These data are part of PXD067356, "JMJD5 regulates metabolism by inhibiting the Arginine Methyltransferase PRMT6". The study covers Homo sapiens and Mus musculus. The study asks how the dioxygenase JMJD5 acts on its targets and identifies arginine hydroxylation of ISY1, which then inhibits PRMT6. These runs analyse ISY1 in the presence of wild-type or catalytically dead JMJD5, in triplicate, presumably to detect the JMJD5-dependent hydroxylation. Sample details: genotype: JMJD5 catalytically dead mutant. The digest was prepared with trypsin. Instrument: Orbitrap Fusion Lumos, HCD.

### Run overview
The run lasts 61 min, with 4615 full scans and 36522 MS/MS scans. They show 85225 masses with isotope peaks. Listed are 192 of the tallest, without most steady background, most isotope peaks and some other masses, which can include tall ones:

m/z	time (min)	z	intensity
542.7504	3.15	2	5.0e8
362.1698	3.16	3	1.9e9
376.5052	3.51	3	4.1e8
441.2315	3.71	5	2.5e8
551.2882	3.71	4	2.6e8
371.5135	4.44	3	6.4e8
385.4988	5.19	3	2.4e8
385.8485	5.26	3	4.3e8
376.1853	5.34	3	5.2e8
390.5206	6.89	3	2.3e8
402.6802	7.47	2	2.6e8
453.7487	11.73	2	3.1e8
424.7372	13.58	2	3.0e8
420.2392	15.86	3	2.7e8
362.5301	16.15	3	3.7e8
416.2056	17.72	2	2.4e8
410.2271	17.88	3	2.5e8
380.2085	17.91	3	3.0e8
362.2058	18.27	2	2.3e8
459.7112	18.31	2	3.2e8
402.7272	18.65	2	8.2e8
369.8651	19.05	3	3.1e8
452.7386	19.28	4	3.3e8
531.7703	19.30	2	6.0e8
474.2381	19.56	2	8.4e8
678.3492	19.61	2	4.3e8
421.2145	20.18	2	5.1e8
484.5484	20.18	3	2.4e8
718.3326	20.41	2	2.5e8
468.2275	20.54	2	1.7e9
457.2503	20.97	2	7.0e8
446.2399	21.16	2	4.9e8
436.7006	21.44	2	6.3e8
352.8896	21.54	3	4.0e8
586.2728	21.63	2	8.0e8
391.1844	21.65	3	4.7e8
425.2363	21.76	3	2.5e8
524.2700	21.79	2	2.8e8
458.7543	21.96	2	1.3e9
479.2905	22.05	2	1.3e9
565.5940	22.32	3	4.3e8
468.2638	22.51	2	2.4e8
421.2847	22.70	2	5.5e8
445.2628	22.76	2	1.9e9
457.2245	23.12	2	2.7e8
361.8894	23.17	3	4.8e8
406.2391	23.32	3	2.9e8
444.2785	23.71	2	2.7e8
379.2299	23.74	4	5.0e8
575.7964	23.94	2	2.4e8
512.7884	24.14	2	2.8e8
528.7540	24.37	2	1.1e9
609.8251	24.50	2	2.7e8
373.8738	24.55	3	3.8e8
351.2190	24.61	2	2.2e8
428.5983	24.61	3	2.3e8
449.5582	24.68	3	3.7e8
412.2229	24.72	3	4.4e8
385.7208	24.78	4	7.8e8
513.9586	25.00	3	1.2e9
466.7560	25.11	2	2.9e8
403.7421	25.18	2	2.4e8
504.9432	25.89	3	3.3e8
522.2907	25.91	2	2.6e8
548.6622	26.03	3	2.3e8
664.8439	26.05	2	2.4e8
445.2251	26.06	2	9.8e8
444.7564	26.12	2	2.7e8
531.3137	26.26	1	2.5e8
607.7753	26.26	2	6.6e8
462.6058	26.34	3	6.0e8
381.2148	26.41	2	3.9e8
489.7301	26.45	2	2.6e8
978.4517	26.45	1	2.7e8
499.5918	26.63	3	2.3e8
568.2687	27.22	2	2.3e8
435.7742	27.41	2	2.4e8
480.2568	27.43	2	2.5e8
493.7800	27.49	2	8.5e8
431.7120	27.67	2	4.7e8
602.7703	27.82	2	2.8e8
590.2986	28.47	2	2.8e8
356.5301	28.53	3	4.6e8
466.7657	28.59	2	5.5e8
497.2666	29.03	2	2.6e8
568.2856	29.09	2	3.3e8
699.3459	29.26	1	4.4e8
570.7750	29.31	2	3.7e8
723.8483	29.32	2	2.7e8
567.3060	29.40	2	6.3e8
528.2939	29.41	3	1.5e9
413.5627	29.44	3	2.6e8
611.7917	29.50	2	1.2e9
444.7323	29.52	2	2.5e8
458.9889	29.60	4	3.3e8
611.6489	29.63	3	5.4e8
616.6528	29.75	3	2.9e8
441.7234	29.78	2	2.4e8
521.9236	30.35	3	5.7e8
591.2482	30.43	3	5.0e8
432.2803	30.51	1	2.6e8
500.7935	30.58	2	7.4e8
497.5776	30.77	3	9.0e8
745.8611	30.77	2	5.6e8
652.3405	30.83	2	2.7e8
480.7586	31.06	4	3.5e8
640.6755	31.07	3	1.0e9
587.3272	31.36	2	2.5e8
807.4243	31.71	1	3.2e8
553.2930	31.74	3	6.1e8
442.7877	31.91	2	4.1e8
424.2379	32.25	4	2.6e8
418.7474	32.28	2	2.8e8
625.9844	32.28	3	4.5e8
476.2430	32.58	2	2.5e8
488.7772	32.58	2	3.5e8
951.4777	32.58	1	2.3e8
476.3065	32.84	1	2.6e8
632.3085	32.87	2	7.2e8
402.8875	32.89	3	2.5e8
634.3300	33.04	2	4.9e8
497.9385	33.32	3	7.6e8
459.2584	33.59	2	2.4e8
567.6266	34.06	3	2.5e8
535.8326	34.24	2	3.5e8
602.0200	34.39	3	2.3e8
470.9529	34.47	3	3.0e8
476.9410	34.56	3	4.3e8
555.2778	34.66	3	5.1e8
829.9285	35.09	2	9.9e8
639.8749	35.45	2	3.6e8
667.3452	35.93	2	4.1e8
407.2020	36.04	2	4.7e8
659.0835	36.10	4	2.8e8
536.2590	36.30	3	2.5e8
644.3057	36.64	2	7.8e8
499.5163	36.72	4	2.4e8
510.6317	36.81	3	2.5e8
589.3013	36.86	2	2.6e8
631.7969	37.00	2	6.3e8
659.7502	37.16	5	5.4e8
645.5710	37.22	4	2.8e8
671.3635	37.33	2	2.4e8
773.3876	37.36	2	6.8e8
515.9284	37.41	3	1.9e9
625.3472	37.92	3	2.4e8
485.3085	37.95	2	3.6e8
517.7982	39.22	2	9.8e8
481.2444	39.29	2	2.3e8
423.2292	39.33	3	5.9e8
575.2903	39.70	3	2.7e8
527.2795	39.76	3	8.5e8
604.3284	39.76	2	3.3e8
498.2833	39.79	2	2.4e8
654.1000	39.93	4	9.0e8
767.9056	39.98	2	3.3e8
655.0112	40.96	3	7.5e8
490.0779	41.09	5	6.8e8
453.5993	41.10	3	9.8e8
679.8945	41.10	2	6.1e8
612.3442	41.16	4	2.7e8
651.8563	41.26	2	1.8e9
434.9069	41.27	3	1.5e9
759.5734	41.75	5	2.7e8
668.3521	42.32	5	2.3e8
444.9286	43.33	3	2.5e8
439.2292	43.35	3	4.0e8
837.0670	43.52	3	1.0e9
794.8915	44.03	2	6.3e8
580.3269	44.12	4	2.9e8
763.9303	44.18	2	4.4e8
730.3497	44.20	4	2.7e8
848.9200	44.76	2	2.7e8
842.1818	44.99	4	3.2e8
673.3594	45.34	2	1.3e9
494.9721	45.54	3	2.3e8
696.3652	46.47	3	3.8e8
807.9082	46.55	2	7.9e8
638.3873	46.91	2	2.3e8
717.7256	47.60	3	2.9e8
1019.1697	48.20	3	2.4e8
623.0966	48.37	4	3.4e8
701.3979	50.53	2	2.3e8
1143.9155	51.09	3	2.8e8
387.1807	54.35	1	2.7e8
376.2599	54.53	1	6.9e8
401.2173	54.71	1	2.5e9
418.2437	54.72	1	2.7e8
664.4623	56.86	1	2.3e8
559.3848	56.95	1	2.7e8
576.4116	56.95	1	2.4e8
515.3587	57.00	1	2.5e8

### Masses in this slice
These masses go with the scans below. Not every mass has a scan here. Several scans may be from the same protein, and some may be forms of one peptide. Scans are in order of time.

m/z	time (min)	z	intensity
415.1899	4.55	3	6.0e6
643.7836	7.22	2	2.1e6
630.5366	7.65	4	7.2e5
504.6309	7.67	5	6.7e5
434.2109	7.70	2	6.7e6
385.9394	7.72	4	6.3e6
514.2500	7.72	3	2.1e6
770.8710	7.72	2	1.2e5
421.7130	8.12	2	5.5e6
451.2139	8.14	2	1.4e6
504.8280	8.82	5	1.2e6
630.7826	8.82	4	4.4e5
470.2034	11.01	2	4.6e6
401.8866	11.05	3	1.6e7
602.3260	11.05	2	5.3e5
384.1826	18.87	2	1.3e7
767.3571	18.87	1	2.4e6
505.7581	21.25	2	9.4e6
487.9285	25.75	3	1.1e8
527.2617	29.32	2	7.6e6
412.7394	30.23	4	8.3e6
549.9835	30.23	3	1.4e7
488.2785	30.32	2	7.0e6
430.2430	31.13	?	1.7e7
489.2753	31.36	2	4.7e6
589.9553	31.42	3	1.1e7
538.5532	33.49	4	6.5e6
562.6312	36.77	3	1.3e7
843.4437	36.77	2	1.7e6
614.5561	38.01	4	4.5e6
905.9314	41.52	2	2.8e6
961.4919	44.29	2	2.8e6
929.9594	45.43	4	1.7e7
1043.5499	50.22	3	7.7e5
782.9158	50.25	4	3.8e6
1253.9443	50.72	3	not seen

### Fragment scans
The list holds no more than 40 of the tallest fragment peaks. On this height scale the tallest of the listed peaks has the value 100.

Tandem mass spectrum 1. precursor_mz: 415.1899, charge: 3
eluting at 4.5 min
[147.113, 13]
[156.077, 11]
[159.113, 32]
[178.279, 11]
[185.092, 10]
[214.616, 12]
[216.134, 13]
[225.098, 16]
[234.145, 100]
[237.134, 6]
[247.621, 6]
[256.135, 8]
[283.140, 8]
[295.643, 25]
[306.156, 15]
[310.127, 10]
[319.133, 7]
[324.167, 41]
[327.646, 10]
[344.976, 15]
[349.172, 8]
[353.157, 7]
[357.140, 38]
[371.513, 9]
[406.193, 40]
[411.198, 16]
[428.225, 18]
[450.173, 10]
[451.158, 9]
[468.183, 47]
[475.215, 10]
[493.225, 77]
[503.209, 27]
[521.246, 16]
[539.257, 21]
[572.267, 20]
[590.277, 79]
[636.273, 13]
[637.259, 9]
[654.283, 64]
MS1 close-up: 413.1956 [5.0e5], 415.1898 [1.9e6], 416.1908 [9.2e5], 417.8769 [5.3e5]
Peaks accounted for:
234.145 y2+
590.277 y6+
493.225 y5+
654.283 b6+
468.183 int(HSQD)
324.167 b3+
406.193 y4+
357.140 int(DPSG)
159.113 a2+
295.643 y6++
539.257 b5+
572.267 y6-H2O+
521.246 b5-H2O+
411.198 b4+
225.098 int(HS)
306.156 b3-H2O+
216.134 y2-H2O+
147.113 y1+
636.273 b6-H2O+
475.215 y5-H2O+
327.646 b6++
185.092 int(PS)
637.259 b6-NH3+
349.172 y3+
319.133 b6-NH3++
353.157 y7++
237.134 int(VH)
Top hit: SVHSQDPSGDSK
P(correct): 0.99
Alternatives: none in contention
Source protein: Transcriptional regulator Kaiso (ZBTB33, Q86T24)

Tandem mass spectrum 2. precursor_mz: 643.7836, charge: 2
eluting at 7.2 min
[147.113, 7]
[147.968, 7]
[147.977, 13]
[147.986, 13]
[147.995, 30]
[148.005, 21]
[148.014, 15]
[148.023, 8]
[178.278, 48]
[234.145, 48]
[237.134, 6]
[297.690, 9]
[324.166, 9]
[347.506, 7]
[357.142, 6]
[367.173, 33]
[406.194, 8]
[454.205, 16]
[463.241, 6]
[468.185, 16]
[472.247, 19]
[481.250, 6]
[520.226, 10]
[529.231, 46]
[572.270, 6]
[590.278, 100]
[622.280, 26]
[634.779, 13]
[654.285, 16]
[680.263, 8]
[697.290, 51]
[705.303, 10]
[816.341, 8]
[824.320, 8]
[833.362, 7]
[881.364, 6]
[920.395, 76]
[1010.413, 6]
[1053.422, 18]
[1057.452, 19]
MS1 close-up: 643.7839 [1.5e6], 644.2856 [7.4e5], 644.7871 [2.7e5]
Against scan 1, the neutral mass is about 43.00 Da heavier. The peaks in common include scan 1's y1+, y2+, y4+ and y6+. Shifted by that mass: that scan's b3+ to 367.173, b4+ to 454.205, b6+ to 697.290.
Peaks accounted for:
590.278 y6+
920.395 y9+
697.290 b6+
234.145 y2+
529.231 y10++
367.173 b3+
1057.452 y10+
1053.422 b10+
468.185 int(HSQD)
454.205 b4+
634.779 p-H2O++
520.226 y10-H2O++
705.303 y7+
324.166 int(VHS)
406.194 y4+
816.341 y8-NH3+
680.263 b6-NH3+
833.362 y8+
147.113 y1+
572.270 y6-H2O+
357.142 int(DPSG)
237.134 int(VH)
Top hit: [Carbamyl]-SVHSQDPSGDSK
P(correct): 0.80
Alternatives: none in contention
Source protein: Transcriptional regulator Kaiso (ZBTB33, Q86T24), if the peptide is right

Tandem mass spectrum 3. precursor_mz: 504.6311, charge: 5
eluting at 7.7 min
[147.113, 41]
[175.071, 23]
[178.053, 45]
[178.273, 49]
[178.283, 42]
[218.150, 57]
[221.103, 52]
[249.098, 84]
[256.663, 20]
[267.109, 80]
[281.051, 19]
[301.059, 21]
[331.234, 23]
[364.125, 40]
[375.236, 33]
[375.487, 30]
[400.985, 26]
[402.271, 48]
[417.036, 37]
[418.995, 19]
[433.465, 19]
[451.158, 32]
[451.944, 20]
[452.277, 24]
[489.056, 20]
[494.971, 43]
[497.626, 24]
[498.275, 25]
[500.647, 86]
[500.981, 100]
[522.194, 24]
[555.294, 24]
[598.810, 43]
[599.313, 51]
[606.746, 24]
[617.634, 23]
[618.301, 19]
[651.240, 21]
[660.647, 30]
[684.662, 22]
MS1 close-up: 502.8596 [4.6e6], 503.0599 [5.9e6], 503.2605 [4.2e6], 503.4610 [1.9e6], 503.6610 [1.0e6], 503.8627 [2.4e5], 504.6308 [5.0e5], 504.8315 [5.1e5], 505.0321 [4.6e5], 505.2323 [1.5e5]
Peaks accounted for:
249.098 b2-H2O+
267.109 b2+
218.150 y2+
599.313 y11++ M+1
402.271 y4+
598.810 y11++
147.113 y1+
364.125 b3-H2O+
451.158 b4-H2O+
660.647 y19+++
498.275 y9++
555.294 y10++
522.194 b5-H2O+
331.234 y3+
617.634 y18+++
651.240 b6-H2O+
Top hit: EHDSAEGSHTSGQSNGRDHQALAK
P(correct): 0.90
Alternatives: none in contention
Source protein: Protein argonaute-2 (AGO2, Q9UKV8)

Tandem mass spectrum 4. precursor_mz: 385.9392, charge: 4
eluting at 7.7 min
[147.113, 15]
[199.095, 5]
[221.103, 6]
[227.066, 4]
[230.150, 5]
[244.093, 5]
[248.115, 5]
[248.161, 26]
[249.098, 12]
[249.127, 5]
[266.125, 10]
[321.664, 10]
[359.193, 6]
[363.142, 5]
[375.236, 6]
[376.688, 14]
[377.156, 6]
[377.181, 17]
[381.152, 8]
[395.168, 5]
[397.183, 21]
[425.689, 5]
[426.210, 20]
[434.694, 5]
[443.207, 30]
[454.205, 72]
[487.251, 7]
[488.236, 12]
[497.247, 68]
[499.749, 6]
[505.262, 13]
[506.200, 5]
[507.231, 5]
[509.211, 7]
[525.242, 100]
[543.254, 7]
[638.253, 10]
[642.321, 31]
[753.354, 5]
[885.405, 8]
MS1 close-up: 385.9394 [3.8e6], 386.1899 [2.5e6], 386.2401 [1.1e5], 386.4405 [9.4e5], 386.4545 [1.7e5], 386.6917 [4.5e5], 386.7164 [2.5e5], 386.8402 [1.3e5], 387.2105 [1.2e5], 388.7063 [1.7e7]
Peaks accounted for:
525.242 b5-H2O+
454.205 b4-H2O+
642.321 y5+
443.207 y7++
248.161 y2+
397.183 b3-H2O+
377.181 b7-H2O++
147.113 y1+
376.688 y6-H2O++
505.262 y4+
488.236 y4-NH3+
266.125 int(QH)
321.664 y5++
381.152 int(DQH)
885.405 y7+
487.251 y4-H2O+
509.211 int(DQHQ)
543.254 b5+
377.156 int(HQE-H2O)
359.193 y3-H2O+
499.749 y8++
199.095 b3-H2O++
395.168 int(HQE)
244.093 int(DQ)
230.150 y2-H2O+
434.694 y7-NH3++
753.354 b7-H2O+
Top hit: EERGAIDQHQETK
P(correct): 0.99
Alternatives: none in contention
Source protein: Folliculin-interacting protein 1 (FNIP1, Q8TF40)

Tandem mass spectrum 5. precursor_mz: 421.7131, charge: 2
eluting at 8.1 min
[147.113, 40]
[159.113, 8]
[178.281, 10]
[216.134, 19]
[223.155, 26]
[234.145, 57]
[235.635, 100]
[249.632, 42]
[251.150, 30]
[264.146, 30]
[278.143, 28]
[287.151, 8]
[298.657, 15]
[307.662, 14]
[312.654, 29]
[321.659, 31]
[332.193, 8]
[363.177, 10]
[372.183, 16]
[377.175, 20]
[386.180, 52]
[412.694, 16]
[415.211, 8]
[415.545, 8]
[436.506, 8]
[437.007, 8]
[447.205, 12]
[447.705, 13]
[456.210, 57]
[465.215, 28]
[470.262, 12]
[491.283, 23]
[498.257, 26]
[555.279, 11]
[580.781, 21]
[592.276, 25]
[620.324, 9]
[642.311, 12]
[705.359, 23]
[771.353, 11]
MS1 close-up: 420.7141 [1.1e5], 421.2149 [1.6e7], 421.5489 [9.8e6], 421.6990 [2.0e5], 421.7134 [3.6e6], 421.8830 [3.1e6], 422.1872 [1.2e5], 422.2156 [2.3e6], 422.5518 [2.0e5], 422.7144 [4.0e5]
Peaks accounted for:
147.113 y1+
251.150 b2+
223.155 a2+
592.276 y5+
705.359 y6+
332.193 y3+
Top hit: HLMEGQK
P(correct): 0.98
Alternatives: none in contention
Source protein: Transcriptional regulator Kaiso (ZBTB33, Q86T24)
Probable co-eluting peptide: FRGHGSEASVSK (3+, m/z 421.22): y2+ 234.145, y5+ 491.283, b4+ 498.257, b5+ 555.279, y6+ 620.324, b6+ 642.311, b7+ 771.353

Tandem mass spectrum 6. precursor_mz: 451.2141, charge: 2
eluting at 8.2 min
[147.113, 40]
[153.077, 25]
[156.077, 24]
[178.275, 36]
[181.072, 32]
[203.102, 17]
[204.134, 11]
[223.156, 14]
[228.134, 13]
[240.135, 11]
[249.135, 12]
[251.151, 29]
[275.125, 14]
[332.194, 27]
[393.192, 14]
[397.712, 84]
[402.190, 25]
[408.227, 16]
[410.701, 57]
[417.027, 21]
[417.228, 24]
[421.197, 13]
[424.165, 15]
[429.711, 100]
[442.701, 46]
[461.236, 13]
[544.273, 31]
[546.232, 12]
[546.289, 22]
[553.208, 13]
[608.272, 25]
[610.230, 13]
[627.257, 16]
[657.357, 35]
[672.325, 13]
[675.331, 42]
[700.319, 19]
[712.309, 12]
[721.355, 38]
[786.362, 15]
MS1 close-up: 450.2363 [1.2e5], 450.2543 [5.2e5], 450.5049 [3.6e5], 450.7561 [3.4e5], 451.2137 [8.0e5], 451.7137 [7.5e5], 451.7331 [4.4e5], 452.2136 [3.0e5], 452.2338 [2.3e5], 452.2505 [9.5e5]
Peaks accounted for:
442.701 p-NH3++
147.113 y1+
721.355 y6+
657.357 y6-CH4SO+
181.072 b1+
544.273 y5-CH4SO+
332.194 y3+
153.077 a1+
608.272 y5+
627.257 b5+
461.236 y4+
Top hit: [Carbamyl]-HLM[Oxidation]EGQK
P(correct): 0.90
Alternatives: none in contention
Source protein: Transcriptional regulator Kaiso (ZBTB33, Q86T24)

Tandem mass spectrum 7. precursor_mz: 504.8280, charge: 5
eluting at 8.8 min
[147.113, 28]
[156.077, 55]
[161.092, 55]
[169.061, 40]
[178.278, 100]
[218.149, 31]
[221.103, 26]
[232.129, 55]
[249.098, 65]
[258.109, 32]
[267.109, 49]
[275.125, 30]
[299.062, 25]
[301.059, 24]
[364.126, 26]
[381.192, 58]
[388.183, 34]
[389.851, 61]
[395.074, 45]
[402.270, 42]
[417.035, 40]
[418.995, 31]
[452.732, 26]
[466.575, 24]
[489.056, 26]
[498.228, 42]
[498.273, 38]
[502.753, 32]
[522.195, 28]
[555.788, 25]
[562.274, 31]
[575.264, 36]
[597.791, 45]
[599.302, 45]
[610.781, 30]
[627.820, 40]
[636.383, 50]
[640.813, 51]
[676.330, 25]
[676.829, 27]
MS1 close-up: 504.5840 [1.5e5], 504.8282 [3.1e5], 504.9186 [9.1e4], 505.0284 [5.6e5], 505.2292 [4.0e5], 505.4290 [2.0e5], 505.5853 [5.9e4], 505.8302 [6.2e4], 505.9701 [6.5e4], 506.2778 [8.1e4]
Against scan 3, this peptide measures about 0.98 Da heavier. The peaks in common include scan 3's b2+, y1+, y2+, y4+ and y9++. Moved by the same mass, divided by the ion's charge: scan 3's y10++ to 555.788, y11++ to 599.302.
Peaks accounted for:
249.098 b2-H2O+
267.109 b2+
599.302 y11++
402.270 y4+
498.273 y9++
258.109 int(AEG)
218.149 y2+
147.113 y1+
522.195 b5-H2O+
364.126 b3-H2O+
555.788 y10++
Top hit: EHDSAEGSHTSGQSN[Deamidated]GRDHQALAK
P(correct): 0.90
Alternatives: none in contention
Source protein: Protein argonaute-2 (AGO2, Q9UKV8)

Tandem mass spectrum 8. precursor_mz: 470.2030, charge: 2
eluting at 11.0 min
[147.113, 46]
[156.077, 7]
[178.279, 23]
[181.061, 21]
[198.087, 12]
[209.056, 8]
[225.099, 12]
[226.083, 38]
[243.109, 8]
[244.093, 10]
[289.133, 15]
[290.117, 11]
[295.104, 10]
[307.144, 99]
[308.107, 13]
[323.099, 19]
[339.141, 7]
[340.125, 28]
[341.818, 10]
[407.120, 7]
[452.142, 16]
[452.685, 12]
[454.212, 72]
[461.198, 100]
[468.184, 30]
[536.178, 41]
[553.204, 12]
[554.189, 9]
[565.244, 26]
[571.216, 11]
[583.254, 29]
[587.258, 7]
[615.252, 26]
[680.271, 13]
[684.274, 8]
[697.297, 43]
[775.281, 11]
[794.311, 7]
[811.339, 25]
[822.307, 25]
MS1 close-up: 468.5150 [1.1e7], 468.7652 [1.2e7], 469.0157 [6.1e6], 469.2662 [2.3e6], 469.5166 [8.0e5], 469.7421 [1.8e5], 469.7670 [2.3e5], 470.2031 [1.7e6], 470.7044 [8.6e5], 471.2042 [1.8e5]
Peaks accounted for:
461.198 p-H2O++
307.144 y2+
454.212 y3+
147.113 y1+
697.297 y5+
226.083 b2-NH3+
468.184 b4-H2O+
583.254 y4+
340.125 b3-NH3+
565.244 y4-H2O+
615.252 b5-H2O+
811.339 y6+
289.133 y2-H2O+
680.271 y5-NH3+
308.107 int(FC[Carbamidomethyl])
225.099 b2-H2O+
775.281 b6-H2O+
290.117 y2-NH3+
244.093 int(NE)
243.109 b2+
339.141 b3-H2O+
794.311 y6-NH3+
Top hit: QNNEFC[Carbamidomethyl]K
P(correct): 0.99
Alternatives: none in contention
Source protein: Folliculin-interacting protein 1 (FNIP1, Q8TF40)

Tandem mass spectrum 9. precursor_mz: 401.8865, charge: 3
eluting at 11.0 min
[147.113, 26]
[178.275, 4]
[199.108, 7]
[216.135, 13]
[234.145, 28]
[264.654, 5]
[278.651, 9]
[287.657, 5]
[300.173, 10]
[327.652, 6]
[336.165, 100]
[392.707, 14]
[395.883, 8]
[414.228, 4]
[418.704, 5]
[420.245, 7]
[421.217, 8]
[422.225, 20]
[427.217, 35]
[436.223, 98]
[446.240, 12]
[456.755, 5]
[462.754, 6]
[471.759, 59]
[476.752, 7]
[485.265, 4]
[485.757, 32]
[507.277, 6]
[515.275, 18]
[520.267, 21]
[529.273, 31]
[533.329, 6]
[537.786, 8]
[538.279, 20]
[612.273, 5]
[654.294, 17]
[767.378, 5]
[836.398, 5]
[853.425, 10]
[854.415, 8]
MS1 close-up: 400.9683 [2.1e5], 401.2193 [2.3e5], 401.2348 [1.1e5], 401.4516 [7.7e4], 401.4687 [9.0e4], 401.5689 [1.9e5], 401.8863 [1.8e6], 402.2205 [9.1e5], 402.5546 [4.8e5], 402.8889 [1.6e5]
Peaks accounted for:
336.165 b5++
436.223 b7++
427.217 b7-H2O++
485.757 b8++
529.273 b9++
234.145 y2+
147.113 y1+
520.267 b9-H2O++
538.279 b4-H2O+
515.275 y9-H2O++
654.294 b5-NH3+
392.707 b6++
216.135 y2-H2O+
853.425 b7-H2O+
278.651 b4++
854.415 b7-NH3+
395.883 p-H2O+++
420.245 y4+
476.752 b8-H2O++
327.652 b5-NH3++
533.329 y5+
767.378 b6-NH3+
Top hit: RRNEDISVSK
P(correct): 0.99
Alternatives: none in contention
Source protein: Folliculin-interacting protein 1 (FNIP1, Q8TF40)

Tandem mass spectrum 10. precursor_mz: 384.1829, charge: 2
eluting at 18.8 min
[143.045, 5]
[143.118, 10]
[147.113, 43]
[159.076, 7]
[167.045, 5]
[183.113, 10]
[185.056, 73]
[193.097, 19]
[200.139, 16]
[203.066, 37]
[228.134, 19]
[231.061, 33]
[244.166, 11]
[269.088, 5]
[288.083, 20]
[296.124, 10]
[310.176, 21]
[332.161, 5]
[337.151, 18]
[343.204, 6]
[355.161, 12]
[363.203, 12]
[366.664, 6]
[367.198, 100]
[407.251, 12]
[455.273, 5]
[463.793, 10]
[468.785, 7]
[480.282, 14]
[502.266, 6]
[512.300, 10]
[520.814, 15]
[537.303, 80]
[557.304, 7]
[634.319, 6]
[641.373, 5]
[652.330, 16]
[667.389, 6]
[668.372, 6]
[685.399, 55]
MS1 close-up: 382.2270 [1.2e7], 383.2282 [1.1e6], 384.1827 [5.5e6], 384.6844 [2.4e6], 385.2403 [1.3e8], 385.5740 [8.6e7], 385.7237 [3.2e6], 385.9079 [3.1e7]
Peaks accounted for:
367.198 y3+
537.303 y5+
147.113 y1+
203.066 a2+
231.061 b2+
310.176 y2+
288.083 b3+
228.134 int(GIG)
652.330 y6+
480.282 y4+
634.319 y6-H2O+
Top hit: DDGIGYK
P(correct): 0.99
Alternatives: none in contention
Source protein: Transcriptional regulator Kaiso (ZBTB33, Q86T24)

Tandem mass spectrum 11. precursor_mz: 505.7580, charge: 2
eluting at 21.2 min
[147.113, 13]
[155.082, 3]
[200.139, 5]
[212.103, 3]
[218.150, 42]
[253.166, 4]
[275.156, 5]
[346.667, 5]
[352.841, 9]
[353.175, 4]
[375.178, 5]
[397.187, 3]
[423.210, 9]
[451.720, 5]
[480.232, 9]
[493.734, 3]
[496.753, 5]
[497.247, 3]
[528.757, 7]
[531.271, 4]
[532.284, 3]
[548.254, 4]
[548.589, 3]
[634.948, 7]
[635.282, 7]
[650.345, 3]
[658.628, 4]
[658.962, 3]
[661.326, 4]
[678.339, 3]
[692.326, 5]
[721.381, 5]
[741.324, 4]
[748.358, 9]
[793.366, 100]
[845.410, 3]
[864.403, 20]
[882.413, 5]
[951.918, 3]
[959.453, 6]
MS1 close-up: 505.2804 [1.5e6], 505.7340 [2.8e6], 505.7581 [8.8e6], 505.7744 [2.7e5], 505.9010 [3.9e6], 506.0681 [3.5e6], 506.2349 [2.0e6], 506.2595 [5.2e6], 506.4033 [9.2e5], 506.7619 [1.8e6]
Peaks accounted for:
793.366 b6+
218.150 y2+
864.403 b7+
147.113 y1+
496.753 p-H2O++
200.139 y2-H2O+
741.324 y6+
531.271 b4+
253.166 b2-NH3+
650.345 a5+
678.339 b5+
397.187 b6++
497.247 p-NH3++
Top hit: LRTC[Carbamidomethyl]FDAK
P(correct): 0.99
Alternatives: none in contention
Source protein: Folliculin-interacting protein 1 (FNIP1, Q8TF40)
Probable co-eluting peptide: RPWHDGPGTSEHREMEAPGGPSEDRGGK (6+, m/z 505.73): y5+ 532.284, y6+ 661.326, b5+ 692.326, y7+ 748.358, y8+ 845.410, y10+ 959.453

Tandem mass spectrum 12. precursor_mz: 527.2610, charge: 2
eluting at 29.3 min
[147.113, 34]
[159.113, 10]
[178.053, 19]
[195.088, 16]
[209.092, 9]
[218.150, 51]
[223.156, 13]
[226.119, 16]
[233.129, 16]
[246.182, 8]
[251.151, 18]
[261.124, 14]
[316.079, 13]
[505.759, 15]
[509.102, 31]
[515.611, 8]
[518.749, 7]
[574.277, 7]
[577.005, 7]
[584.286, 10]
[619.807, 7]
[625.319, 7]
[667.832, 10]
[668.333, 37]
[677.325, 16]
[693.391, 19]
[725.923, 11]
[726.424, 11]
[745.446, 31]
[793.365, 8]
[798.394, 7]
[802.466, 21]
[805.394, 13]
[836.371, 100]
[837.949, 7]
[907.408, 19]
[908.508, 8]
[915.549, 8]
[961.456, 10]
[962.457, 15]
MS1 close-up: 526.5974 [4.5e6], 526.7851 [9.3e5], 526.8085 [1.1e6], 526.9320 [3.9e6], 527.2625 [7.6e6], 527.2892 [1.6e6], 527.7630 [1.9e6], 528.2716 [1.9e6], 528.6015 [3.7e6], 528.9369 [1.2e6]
Peaks accounted for:
836.371 b6+
218.150 y2+
147.113 y1+
907.408 b7+
518.749 p-NH3++
574.277 b4+
Top hit: [Carbamyl]-LRTC[Carbamidomethyl]FDAK
P(correct): 0.35
Alternatives: none in contention
Source protein: Folliculin-interacting protein 1 (FNIP1, Q8TF40), if the peptide is right

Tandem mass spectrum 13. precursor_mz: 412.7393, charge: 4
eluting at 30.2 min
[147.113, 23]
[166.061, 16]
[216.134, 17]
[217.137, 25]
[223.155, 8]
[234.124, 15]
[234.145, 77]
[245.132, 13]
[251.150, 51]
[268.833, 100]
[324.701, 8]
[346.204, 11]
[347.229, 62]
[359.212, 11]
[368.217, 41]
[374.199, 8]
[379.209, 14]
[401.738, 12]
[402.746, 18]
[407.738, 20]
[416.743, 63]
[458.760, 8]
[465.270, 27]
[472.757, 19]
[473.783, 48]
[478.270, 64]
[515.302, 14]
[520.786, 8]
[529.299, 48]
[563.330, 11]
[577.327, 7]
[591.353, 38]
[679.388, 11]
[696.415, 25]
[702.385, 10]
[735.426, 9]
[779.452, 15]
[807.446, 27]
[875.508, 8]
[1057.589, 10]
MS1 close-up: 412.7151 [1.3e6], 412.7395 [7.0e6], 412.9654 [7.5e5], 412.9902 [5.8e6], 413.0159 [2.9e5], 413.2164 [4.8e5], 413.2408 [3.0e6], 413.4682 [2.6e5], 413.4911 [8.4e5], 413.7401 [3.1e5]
Peaks accounted for:
234.145 y2+
478.270 y4+
416.743 b7++
347.229 y3+
251.150 b2+
529.299 b9++
368.217 b6++
591.353 y5+
465.270 b8++
217.137 int(LM-CO)
147.113 y1+
407.738 b7-H2O++
216.134 y2-H2O+
379.209 b3+
245.132 int(LM)
359.212 b6-H2O++
1057.589 b9+
702.385 y6-NH3+
735.426 b6+
520.786 b9-NH3++
223.155 a2+
324.701 b5++
577.327 b10-NH3++
Top hit: IHQIRSPPQLMLSK
P(correct): 0.99
Alternatives: none in contention
Source protein: Folliculin-interacting protein 1 (FNIP1, Q8TF40)

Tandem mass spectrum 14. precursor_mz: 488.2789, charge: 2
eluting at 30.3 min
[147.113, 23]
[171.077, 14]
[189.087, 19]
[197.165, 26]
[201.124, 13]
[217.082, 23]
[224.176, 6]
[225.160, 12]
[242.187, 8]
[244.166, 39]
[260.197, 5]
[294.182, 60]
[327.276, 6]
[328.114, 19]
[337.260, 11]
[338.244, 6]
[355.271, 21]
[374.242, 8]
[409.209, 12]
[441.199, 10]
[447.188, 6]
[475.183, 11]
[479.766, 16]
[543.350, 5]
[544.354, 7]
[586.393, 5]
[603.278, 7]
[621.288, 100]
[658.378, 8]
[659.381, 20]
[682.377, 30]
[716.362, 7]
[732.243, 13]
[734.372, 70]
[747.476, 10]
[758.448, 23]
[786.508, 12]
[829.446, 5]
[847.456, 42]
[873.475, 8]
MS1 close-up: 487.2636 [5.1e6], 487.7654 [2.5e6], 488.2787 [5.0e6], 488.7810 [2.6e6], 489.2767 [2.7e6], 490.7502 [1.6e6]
Peaks accounted for:
621.288 y5+
734.372 y6+
294.182 y2+
847.456 y7+
682.377 b6+
147.113 y1+
355.271 b3+
328.114 int(PDD)
479.766 p-NH3++
409.209 y3+
225.160 b2-NH3+
337.260 b3-H2O+
475.183 int(PDDF)
441.199 int(LPDD)
242.187 b2+
716.362 y6-H2O+
603.278 y5-H2O+
338.244 b3-NH3+
224.176 b2-H2O+
327.276 a3+
829.446 b7+
Top hit: KLLPDDFK
P(correct): 0.99
Alternatives: none in contention
Source protein: Zinc finger FYVE domain-containing protein 16 (ZFYVE16, Q7Z3T8)

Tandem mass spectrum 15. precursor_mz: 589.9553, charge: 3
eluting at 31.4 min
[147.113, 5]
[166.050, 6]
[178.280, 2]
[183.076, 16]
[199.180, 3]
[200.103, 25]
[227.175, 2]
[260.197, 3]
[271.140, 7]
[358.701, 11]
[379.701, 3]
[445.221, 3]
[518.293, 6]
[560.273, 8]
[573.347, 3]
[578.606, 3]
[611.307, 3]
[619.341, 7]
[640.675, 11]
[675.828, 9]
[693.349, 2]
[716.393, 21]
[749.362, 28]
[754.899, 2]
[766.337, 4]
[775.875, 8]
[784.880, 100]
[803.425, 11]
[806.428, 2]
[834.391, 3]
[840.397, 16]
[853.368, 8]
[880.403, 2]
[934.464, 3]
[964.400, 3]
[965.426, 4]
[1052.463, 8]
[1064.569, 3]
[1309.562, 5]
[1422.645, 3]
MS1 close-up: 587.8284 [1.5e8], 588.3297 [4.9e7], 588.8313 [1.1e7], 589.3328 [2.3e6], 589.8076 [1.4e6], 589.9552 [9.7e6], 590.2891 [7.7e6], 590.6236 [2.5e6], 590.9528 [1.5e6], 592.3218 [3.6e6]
Peaks accounted for:
784.880 y14++
749.362 y13++
200.103 b2+
716.393 y7+
840.397 y15-NH3++
183.076 b2-NH3+
358.701 y7++
803.425 y8+
675.828 y12++
1052.463 b9+
775.875 y14-H2O++
271.140 b3+
619.341 y6+
518.293 y5+
147.113 y1+
965.426 b8+
834.391 b7+
611.307 y11++
260.197 y2+
934.464 y9+
Top hit: AQAFERMMSPTGSNLK
P(correct): 0.99
Alternatives: none in contention
Source protein: Zinc finger FYVE domain-containing protein 16 (ZFYVE16, Q7Z3T8)

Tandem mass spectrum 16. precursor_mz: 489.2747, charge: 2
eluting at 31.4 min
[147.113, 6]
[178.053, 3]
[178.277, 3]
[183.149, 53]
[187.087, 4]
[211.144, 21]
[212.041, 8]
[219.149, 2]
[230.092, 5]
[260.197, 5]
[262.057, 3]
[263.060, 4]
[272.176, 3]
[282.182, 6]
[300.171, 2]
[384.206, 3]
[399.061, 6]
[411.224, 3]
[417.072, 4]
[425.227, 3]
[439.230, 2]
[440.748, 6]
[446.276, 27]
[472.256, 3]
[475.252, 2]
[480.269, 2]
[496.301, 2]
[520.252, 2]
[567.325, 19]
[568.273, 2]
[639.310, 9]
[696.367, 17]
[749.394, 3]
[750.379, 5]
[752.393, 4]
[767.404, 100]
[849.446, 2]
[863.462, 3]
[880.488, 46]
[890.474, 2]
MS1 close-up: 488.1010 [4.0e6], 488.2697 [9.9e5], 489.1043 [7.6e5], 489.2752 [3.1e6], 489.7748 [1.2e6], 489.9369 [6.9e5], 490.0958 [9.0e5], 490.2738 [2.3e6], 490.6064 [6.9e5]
Peaks accounted for:
767.404 y6+
183.149 a2+
880.488 y7+
211.144 b2+
567.325 y4+
696.367 y5+
147.113 y1+
282.182 b3+
440.748 y7++
750.379 y6-NH3+
749.394 y6-H2O+
863.462 y7-NH3+
411.224 b4+
384.206 y6++
480.269 p-H2O++
520.252 int(AEYR)
Top hit: PLAEYRTK
P(correct): 0.99
Alternatives: none in contention
Source protein: Transcriptional regulator Kaiso (ZBTB33, Q86T24)

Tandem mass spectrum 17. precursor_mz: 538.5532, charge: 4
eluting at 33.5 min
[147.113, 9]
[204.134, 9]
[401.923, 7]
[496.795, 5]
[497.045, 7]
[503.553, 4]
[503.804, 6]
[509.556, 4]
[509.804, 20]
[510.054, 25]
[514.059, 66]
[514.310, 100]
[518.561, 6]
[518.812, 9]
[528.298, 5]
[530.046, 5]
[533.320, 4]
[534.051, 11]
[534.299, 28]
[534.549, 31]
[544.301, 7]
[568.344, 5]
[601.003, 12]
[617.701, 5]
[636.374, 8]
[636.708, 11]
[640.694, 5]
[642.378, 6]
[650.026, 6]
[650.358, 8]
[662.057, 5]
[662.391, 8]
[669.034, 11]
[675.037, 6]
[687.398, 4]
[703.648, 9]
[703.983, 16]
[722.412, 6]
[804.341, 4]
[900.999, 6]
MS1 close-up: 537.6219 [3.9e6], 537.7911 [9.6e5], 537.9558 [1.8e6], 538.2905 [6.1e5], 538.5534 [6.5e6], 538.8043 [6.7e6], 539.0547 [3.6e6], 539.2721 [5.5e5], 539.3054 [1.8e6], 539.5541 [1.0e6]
Peaks accounted for: no assignments
Top hit: unidentified

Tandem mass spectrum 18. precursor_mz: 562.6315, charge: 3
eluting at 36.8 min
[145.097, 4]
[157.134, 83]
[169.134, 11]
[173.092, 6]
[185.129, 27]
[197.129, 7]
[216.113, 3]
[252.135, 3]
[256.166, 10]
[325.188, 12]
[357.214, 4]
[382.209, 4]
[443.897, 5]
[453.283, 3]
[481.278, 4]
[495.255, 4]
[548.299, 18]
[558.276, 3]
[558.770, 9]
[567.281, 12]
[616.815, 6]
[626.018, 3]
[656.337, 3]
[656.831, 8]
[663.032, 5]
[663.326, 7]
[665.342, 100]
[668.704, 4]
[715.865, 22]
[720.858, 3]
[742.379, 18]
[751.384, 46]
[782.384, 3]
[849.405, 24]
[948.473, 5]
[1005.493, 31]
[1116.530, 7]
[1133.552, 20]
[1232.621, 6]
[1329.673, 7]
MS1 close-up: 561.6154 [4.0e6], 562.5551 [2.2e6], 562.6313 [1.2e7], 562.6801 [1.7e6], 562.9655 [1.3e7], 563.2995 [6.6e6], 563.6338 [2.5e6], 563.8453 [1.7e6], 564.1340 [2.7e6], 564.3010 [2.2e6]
Peaks accounted for:
665.342 y11++
157.134 a2+
751.384 y13++
1005.493 y8+
185.129 b2+
849.405 y6+
715.865 y12++
1133.552 y9+
548.299 y4+
742.379 y13-H2O++
325.188 int(PVQ)
567.281 y9++
169.134 int(PV-CO)
256.166 b3+
558.770 y9-NH3++
656.831 y11-NH3++
197.129 int(PV)
663.326 y5+
1329.673 y11+
1116.530 y9-NH3+
173.092 int(AT)
1232.621 y10+
616.815 y10++
948.473 y7+
357.214 b4+
481.278 int(PVQGV)
382.209 int(PVQG)
145.097 int(AT-CO)
558.276 y9-H2O++
656.337 y11-H2O++
Top hit: AIATPVQGVWDMRNK
P(correct): 0.99
Alternatives: none in contention
Source protein: Protein argonaute-2 (AGO2, Q9UKV8)

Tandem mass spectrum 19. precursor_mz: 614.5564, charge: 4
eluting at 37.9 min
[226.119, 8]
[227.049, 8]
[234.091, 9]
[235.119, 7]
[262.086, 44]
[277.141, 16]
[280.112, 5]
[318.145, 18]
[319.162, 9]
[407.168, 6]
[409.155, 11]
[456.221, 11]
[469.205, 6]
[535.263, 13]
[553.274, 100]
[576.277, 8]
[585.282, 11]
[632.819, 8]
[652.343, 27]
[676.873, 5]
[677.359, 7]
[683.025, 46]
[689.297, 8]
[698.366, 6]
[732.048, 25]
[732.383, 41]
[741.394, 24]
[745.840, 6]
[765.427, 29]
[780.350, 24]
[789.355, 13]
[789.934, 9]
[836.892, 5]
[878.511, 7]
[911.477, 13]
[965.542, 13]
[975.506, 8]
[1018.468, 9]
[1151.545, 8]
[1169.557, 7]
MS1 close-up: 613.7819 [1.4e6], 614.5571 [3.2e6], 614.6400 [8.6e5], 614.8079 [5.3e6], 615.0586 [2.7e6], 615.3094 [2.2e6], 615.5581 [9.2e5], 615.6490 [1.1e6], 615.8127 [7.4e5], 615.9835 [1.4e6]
Peaks accounted for:
553.274 y5+
683.025 y18+++
262.086 b2+
732.383 y19+++ M+1
765.427 y7+
652.343 y6+
732.048 y19+++
780.350 b13-H2O++
277.141 y5++
535.263 y5-H2O+
965.542 y9+
789.355 b13++
911.477 y16++
409.155 b3+
456.221 y4+
789.934 y14++
319.162 y3+
234.091 a2+
975.506 y17++
226.119 int(PQ)
689.297 b11++
878.511 y8+
235.119 int(PH)
745.840 b12++
469.205 int(PQQD)
407.168 int(PHGD)
836.892 b14-H2O++
Top hit: TC[Carbamidomethyl]FPQQDQRDTLSILVPHGDK
P(correct): 0.99
Alternatives: none in contention
Source protein: Folliculin-interacting protein 1 (FNIP1, Q8TF40)

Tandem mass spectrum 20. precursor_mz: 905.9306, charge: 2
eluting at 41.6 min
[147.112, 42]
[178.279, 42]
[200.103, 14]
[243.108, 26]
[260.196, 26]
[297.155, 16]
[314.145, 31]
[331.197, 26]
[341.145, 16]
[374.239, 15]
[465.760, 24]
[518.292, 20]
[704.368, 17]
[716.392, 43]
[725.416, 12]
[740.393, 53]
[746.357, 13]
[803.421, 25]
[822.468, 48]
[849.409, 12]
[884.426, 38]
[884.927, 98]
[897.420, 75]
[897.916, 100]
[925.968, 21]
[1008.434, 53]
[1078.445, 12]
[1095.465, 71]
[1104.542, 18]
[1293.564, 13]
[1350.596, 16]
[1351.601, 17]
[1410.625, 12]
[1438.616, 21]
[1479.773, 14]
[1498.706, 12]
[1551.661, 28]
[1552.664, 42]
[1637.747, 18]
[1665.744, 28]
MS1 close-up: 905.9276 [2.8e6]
Compared with scan 15, the neutral mass is about 43.00 Da heavier. Recurring here: scan 15's y1+, y2+, y5+, y7+ and y8+. Moved by the same mass: that scan's b2+ to 243.108, b3+ to 314.145, b8+ to 1008.434, b9+ to 1095.465.
Peaks accounted for:
897.916 p-NH3++ M+1
897.420 p-NH3++
1095.465 b9+
1008.434 b8+
716.392 y7+
1552.664 b14+ M+1
147.112 y1+
314.145 b3+
1551.661 b14+
243.108 b2+
260.196 y2+
803.421 y8+
518.292 y5+
1351.601 b12+ M+1
1350.596 b12+
374.239 y3+
200.103 int(QA)
746.357 b6+
1293.564 b11+
1078.445 b9-NH3+
Top hit: [Carbamyl]-AQAFERMMSPTGSNLK
P(correct): 0.85
Alternatives: none in contention
Source protein: Zinc finger FYVE domain-containing protein 16 (ZFYVE16, Q7Z3T8)

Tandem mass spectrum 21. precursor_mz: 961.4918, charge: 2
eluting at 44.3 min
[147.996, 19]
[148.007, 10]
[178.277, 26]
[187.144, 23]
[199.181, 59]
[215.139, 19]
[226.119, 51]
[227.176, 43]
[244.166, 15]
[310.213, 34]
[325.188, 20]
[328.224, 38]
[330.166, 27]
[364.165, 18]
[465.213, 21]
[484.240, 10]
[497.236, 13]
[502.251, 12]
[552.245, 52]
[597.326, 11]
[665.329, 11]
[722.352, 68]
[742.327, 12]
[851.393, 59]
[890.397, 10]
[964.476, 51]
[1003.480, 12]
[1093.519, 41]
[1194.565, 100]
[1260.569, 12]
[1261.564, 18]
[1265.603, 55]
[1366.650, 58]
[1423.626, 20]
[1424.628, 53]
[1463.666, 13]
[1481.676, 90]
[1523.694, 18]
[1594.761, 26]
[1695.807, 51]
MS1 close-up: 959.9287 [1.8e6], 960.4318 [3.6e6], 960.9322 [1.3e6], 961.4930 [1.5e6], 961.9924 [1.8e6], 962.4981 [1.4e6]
Peaks accounted for:
1194.565 y11+
1481.676 y14+
722.352 y7+
199.181 a2+
851.393 y8+
1366.650 y13+
1265.603 y12+
552.245 y5+
1695.807 y16+
964.476 y9+
227.176 b2+
1093.519 y10+
328.224 b3+
310.213 b3-H2O+
330.166 int(TLD)
1594.761 y15+
187.144 int(IT-CO)
465.213 y4+
215.139 int(IT)
364.165 y3+
1463.666 y14-H2O+
665.329 y6+
Top hit: IITLDTATEIEGLSTGC[Carbamidomethyl]K
P(correct): 0.99
Alternatives: none in contention
Source protein: Transcriptional regulator Kaiso (ZBTB33, Q86T24)

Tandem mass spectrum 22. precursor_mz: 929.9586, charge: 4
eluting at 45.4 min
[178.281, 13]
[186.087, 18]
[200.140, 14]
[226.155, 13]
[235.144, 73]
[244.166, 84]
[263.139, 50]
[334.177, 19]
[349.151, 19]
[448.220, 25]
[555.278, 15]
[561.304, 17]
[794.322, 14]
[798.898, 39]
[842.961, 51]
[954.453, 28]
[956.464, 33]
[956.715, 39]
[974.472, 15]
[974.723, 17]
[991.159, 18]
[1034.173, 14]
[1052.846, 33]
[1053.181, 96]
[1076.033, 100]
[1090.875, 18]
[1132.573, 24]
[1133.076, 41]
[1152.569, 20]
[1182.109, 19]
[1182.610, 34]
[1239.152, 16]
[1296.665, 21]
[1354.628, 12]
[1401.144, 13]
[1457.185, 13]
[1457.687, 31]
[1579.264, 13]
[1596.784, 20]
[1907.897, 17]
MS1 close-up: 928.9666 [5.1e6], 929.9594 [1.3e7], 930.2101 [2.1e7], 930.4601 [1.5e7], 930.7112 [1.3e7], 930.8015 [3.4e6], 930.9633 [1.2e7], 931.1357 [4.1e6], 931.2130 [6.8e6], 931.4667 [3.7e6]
Peaks accounted for:
1076.033 y19++
1053.181 y28+++ M+1
244.166 y2+
235.144 a2+
263.139 b2+
1133.076 y20++ M+1
798.898 y14++
1182.610 y21++ M+1
1052.846 y28+++
448.220 b4+
1132.573 y20++
1596.784 y14+
1182.109 y21++
349.151 int(YAN)
334.177 b3+
186.087 int(AN)
561.304 b5+
555.278 int(PVKDD)
226.155 y2-H2O+
1354.628 b12+
Top hit: VYANIGEDTYDIVIPVKDDPDEGEARLENEIPK
P(correct): 0.90
Alternatives: none in contention
Source protein: Transcriptional regulator Kaiso (ZBTB33, Q86T24)

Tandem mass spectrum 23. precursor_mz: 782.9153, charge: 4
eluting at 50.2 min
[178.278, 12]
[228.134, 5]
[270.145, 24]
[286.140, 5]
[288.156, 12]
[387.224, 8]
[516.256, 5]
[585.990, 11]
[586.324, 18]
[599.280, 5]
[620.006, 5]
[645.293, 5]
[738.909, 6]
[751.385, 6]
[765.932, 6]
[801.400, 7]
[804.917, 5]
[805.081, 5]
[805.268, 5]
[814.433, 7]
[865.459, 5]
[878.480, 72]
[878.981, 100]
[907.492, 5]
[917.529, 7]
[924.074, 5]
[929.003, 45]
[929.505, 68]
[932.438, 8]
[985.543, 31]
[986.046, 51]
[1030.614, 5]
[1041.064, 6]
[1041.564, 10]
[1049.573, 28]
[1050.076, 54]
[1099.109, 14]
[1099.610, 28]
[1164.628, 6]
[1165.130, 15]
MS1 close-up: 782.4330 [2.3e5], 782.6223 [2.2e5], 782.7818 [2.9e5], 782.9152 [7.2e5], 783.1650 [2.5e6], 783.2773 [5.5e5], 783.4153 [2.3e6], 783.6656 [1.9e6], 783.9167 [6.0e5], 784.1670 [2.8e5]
Peaks accounted for:
878.981 y15++ M+1
878.480 y15++
929.505 y16++ M+1
1050.076 y18++ M+1
986.046 y17++ M+1
929.003 y16++
985.543 y17++
1099.610 y19++ M+1
1049.573 y18++
270.145 b3-H2O+
586.324 y15+++ M+1
1165.130 y20++ M+1
1099.109 y19++
288.156 b3+
585.990 y15+++
1041.564 y18-NH3++ M+1
387.224 b4+
932.438 b9+
801.400 b8+
1041.064 y18-NH3++
1164.628 y20++
286.140 int(DGL)
Top hit: SSIVEDGLMVQITPETMNGLRLALREQK
P(correct): 0.90
Alternatives: none in contention
Source protein: Zinc finger FYVE domain-containing protein 16 (ZFYVE16, Q7Z3T8)

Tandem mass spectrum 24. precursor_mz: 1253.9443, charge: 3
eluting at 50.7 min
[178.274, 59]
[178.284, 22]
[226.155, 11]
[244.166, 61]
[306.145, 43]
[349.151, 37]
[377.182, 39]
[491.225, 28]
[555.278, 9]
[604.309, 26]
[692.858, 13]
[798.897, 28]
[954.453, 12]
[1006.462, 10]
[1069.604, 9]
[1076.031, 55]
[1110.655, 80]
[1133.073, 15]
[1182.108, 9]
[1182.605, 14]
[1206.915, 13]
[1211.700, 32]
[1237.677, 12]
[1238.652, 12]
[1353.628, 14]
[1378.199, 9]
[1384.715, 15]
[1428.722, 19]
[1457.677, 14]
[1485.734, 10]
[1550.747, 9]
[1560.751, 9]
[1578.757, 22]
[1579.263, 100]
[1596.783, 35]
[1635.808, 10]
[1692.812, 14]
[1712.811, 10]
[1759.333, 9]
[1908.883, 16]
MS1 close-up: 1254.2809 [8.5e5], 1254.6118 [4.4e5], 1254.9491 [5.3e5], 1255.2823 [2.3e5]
Peaks accounted for:
244.166 y2+
1076.031 y19++
306.145 b2+
377.182 b3+
349.151 int(YAN)
1596.783 y14+
798.897 y14++
491.225 b4+
604.309 b5+
1578.757 y28++
1384.715 y12+
1182.605 y21++ M+1
692.858 y12++
1238.652 y22++
226.155 y2-H2O+
1485.734 y26++
1182.108 y21++
1069.604 y9+
555.278 int(PVKDD)
Top hit: [Carbamyl]-VYANIGEDTYDIVIPVKDDPDEGEARLENEIPK
P(correct): 0.40
Alternatives: none in contention
Source protein: Transcriptional regulator Kaiso (ZBTB33, Q86T24), if the peptide is right

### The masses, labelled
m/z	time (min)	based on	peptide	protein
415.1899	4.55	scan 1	SVHSQDPSGDSK	ZBTB33
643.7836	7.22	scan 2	[Carbamyl]-SVHSQDPSGDSK (uncertain)	ZBTB33, if the peptide is right
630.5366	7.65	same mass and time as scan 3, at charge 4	EHDSAEGSHTSGQSNGRDHQALAK	AGO2
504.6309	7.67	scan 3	EHDSAEGSHTSGQSNGRDHQALAK	AGO2
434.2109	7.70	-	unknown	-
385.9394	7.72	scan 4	EERGAIDQHQETK	FNIP1
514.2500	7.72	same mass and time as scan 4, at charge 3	EERGAIDQHQETK	FNIP1
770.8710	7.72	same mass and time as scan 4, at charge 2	EERGAIDQHQETK	FNIP1
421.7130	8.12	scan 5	HLMEGQK	ZBTB33
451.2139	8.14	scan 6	[Carbamyl]-HLM[Oxidation]EGQK	ZBTB33
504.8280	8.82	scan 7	EHDSAEGSHTSGQSN[Deamidated]GRDHQALAK	AGO2
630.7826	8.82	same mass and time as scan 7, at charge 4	EHDSAEGSHTSGQSN[Deamidated]GRDHQALAK	AGO2
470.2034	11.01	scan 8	QNNEFC[Carbamidomethyl]K	FNIP1
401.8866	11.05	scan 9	RRNEDISVSK	FNIP1
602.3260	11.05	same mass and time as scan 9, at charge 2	RRNEDISVSK	FNIP1
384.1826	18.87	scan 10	DDGIGYK	ZBTB33
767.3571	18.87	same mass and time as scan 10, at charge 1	DDGIGYK	ZBTB33
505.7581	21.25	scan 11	LRTC[Carbamidomethyl]FDAK	FNIP1
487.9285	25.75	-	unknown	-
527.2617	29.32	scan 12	[Carbamyl]-LRTC[Carbamidomethyl]FDAK (only a guess)	FNIP1, if the peptide is right
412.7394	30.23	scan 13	IHQIRSPPQLMLSK	FNIP1
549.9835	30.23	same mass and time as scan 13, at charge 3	IHQIRSPPQLMLSK	FNIP1
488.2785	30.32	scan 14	KLLPDDFK	ZFYVE16
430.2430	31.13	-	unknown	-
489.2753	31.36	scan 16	PLAEYRTK	ZBTB33
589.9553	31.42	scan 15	AQAFERMMSPTGSNLK	ZFYVE16
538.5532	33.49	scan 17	unknown	-
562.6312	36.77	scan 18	AIATPVQGVWDMRNK	AGO2
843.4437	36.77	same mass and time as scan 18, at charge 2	AIATPVQGVWDMRNK	AGO2
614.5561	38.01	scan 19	TC[Carbamidomethyl]FPQQDQRDTLSILVPHGDK	FNIP1
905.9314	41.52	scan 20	[Carbamyl]-AQAFERMMSPTGSNLK	ZFYVE16
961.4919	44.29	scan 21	IITLDTATEIEGLSTGC[Carbamidomethyl]K	ZBTB33
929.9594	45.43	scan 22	VYANIGEDTYDIVIPVKDDPDEGEARLENEIPK	ZBTB33
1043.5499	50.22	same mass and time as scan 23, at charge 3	SSIVEDGLMVQITPETMNGLRLALREQK	ZFYVE16
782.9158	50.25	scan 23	SSIVEDGLMVQITPETMNGLRLALREQK	ZFYVE16
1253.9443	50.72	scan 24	[Carbamyl]-VYANIGEDTYDIVIPVKDDPDEGEARLENEIPK (only a guess)	ZBTB33, if the peptide is right

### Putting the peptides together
- Scans 1, 5, 6, 10, 16, 21 and 22: 6 peptides of Transcriptional regulator Kaiso (ZBTB33, Q86T24). These scans cover residues 408-465, 532-539, 571-582 and 612-618 of its 672 residues. Scans 2 and 24 may belong here too.
- Scans 3, 7 and 18: 2 peptides of Protein argonaute-2 (AGO2, Q9UKV8). These scans cover residues 426-440 and 821-844 of its 859 residues.
- Scans 4, 8, 9, 11, 13 and 19: 6 peptides of Folliculin-interacting protein 1 (FNIP1, Q8TF40). These scans cover residues 65-74, 148-161, 670-677, 786-798, 880-886 and 898-918 of its 1166 residues. Scan 12 may belong here too.
- Scans 14, 15, 20 and 23: 3 peptides of Zinc finger FYVE domain-containing protein 16 (ZFYVE16, Q7Z3T8). These scans cover residues 148-155, 807-822 and 1337-1364 of its 1539 residues.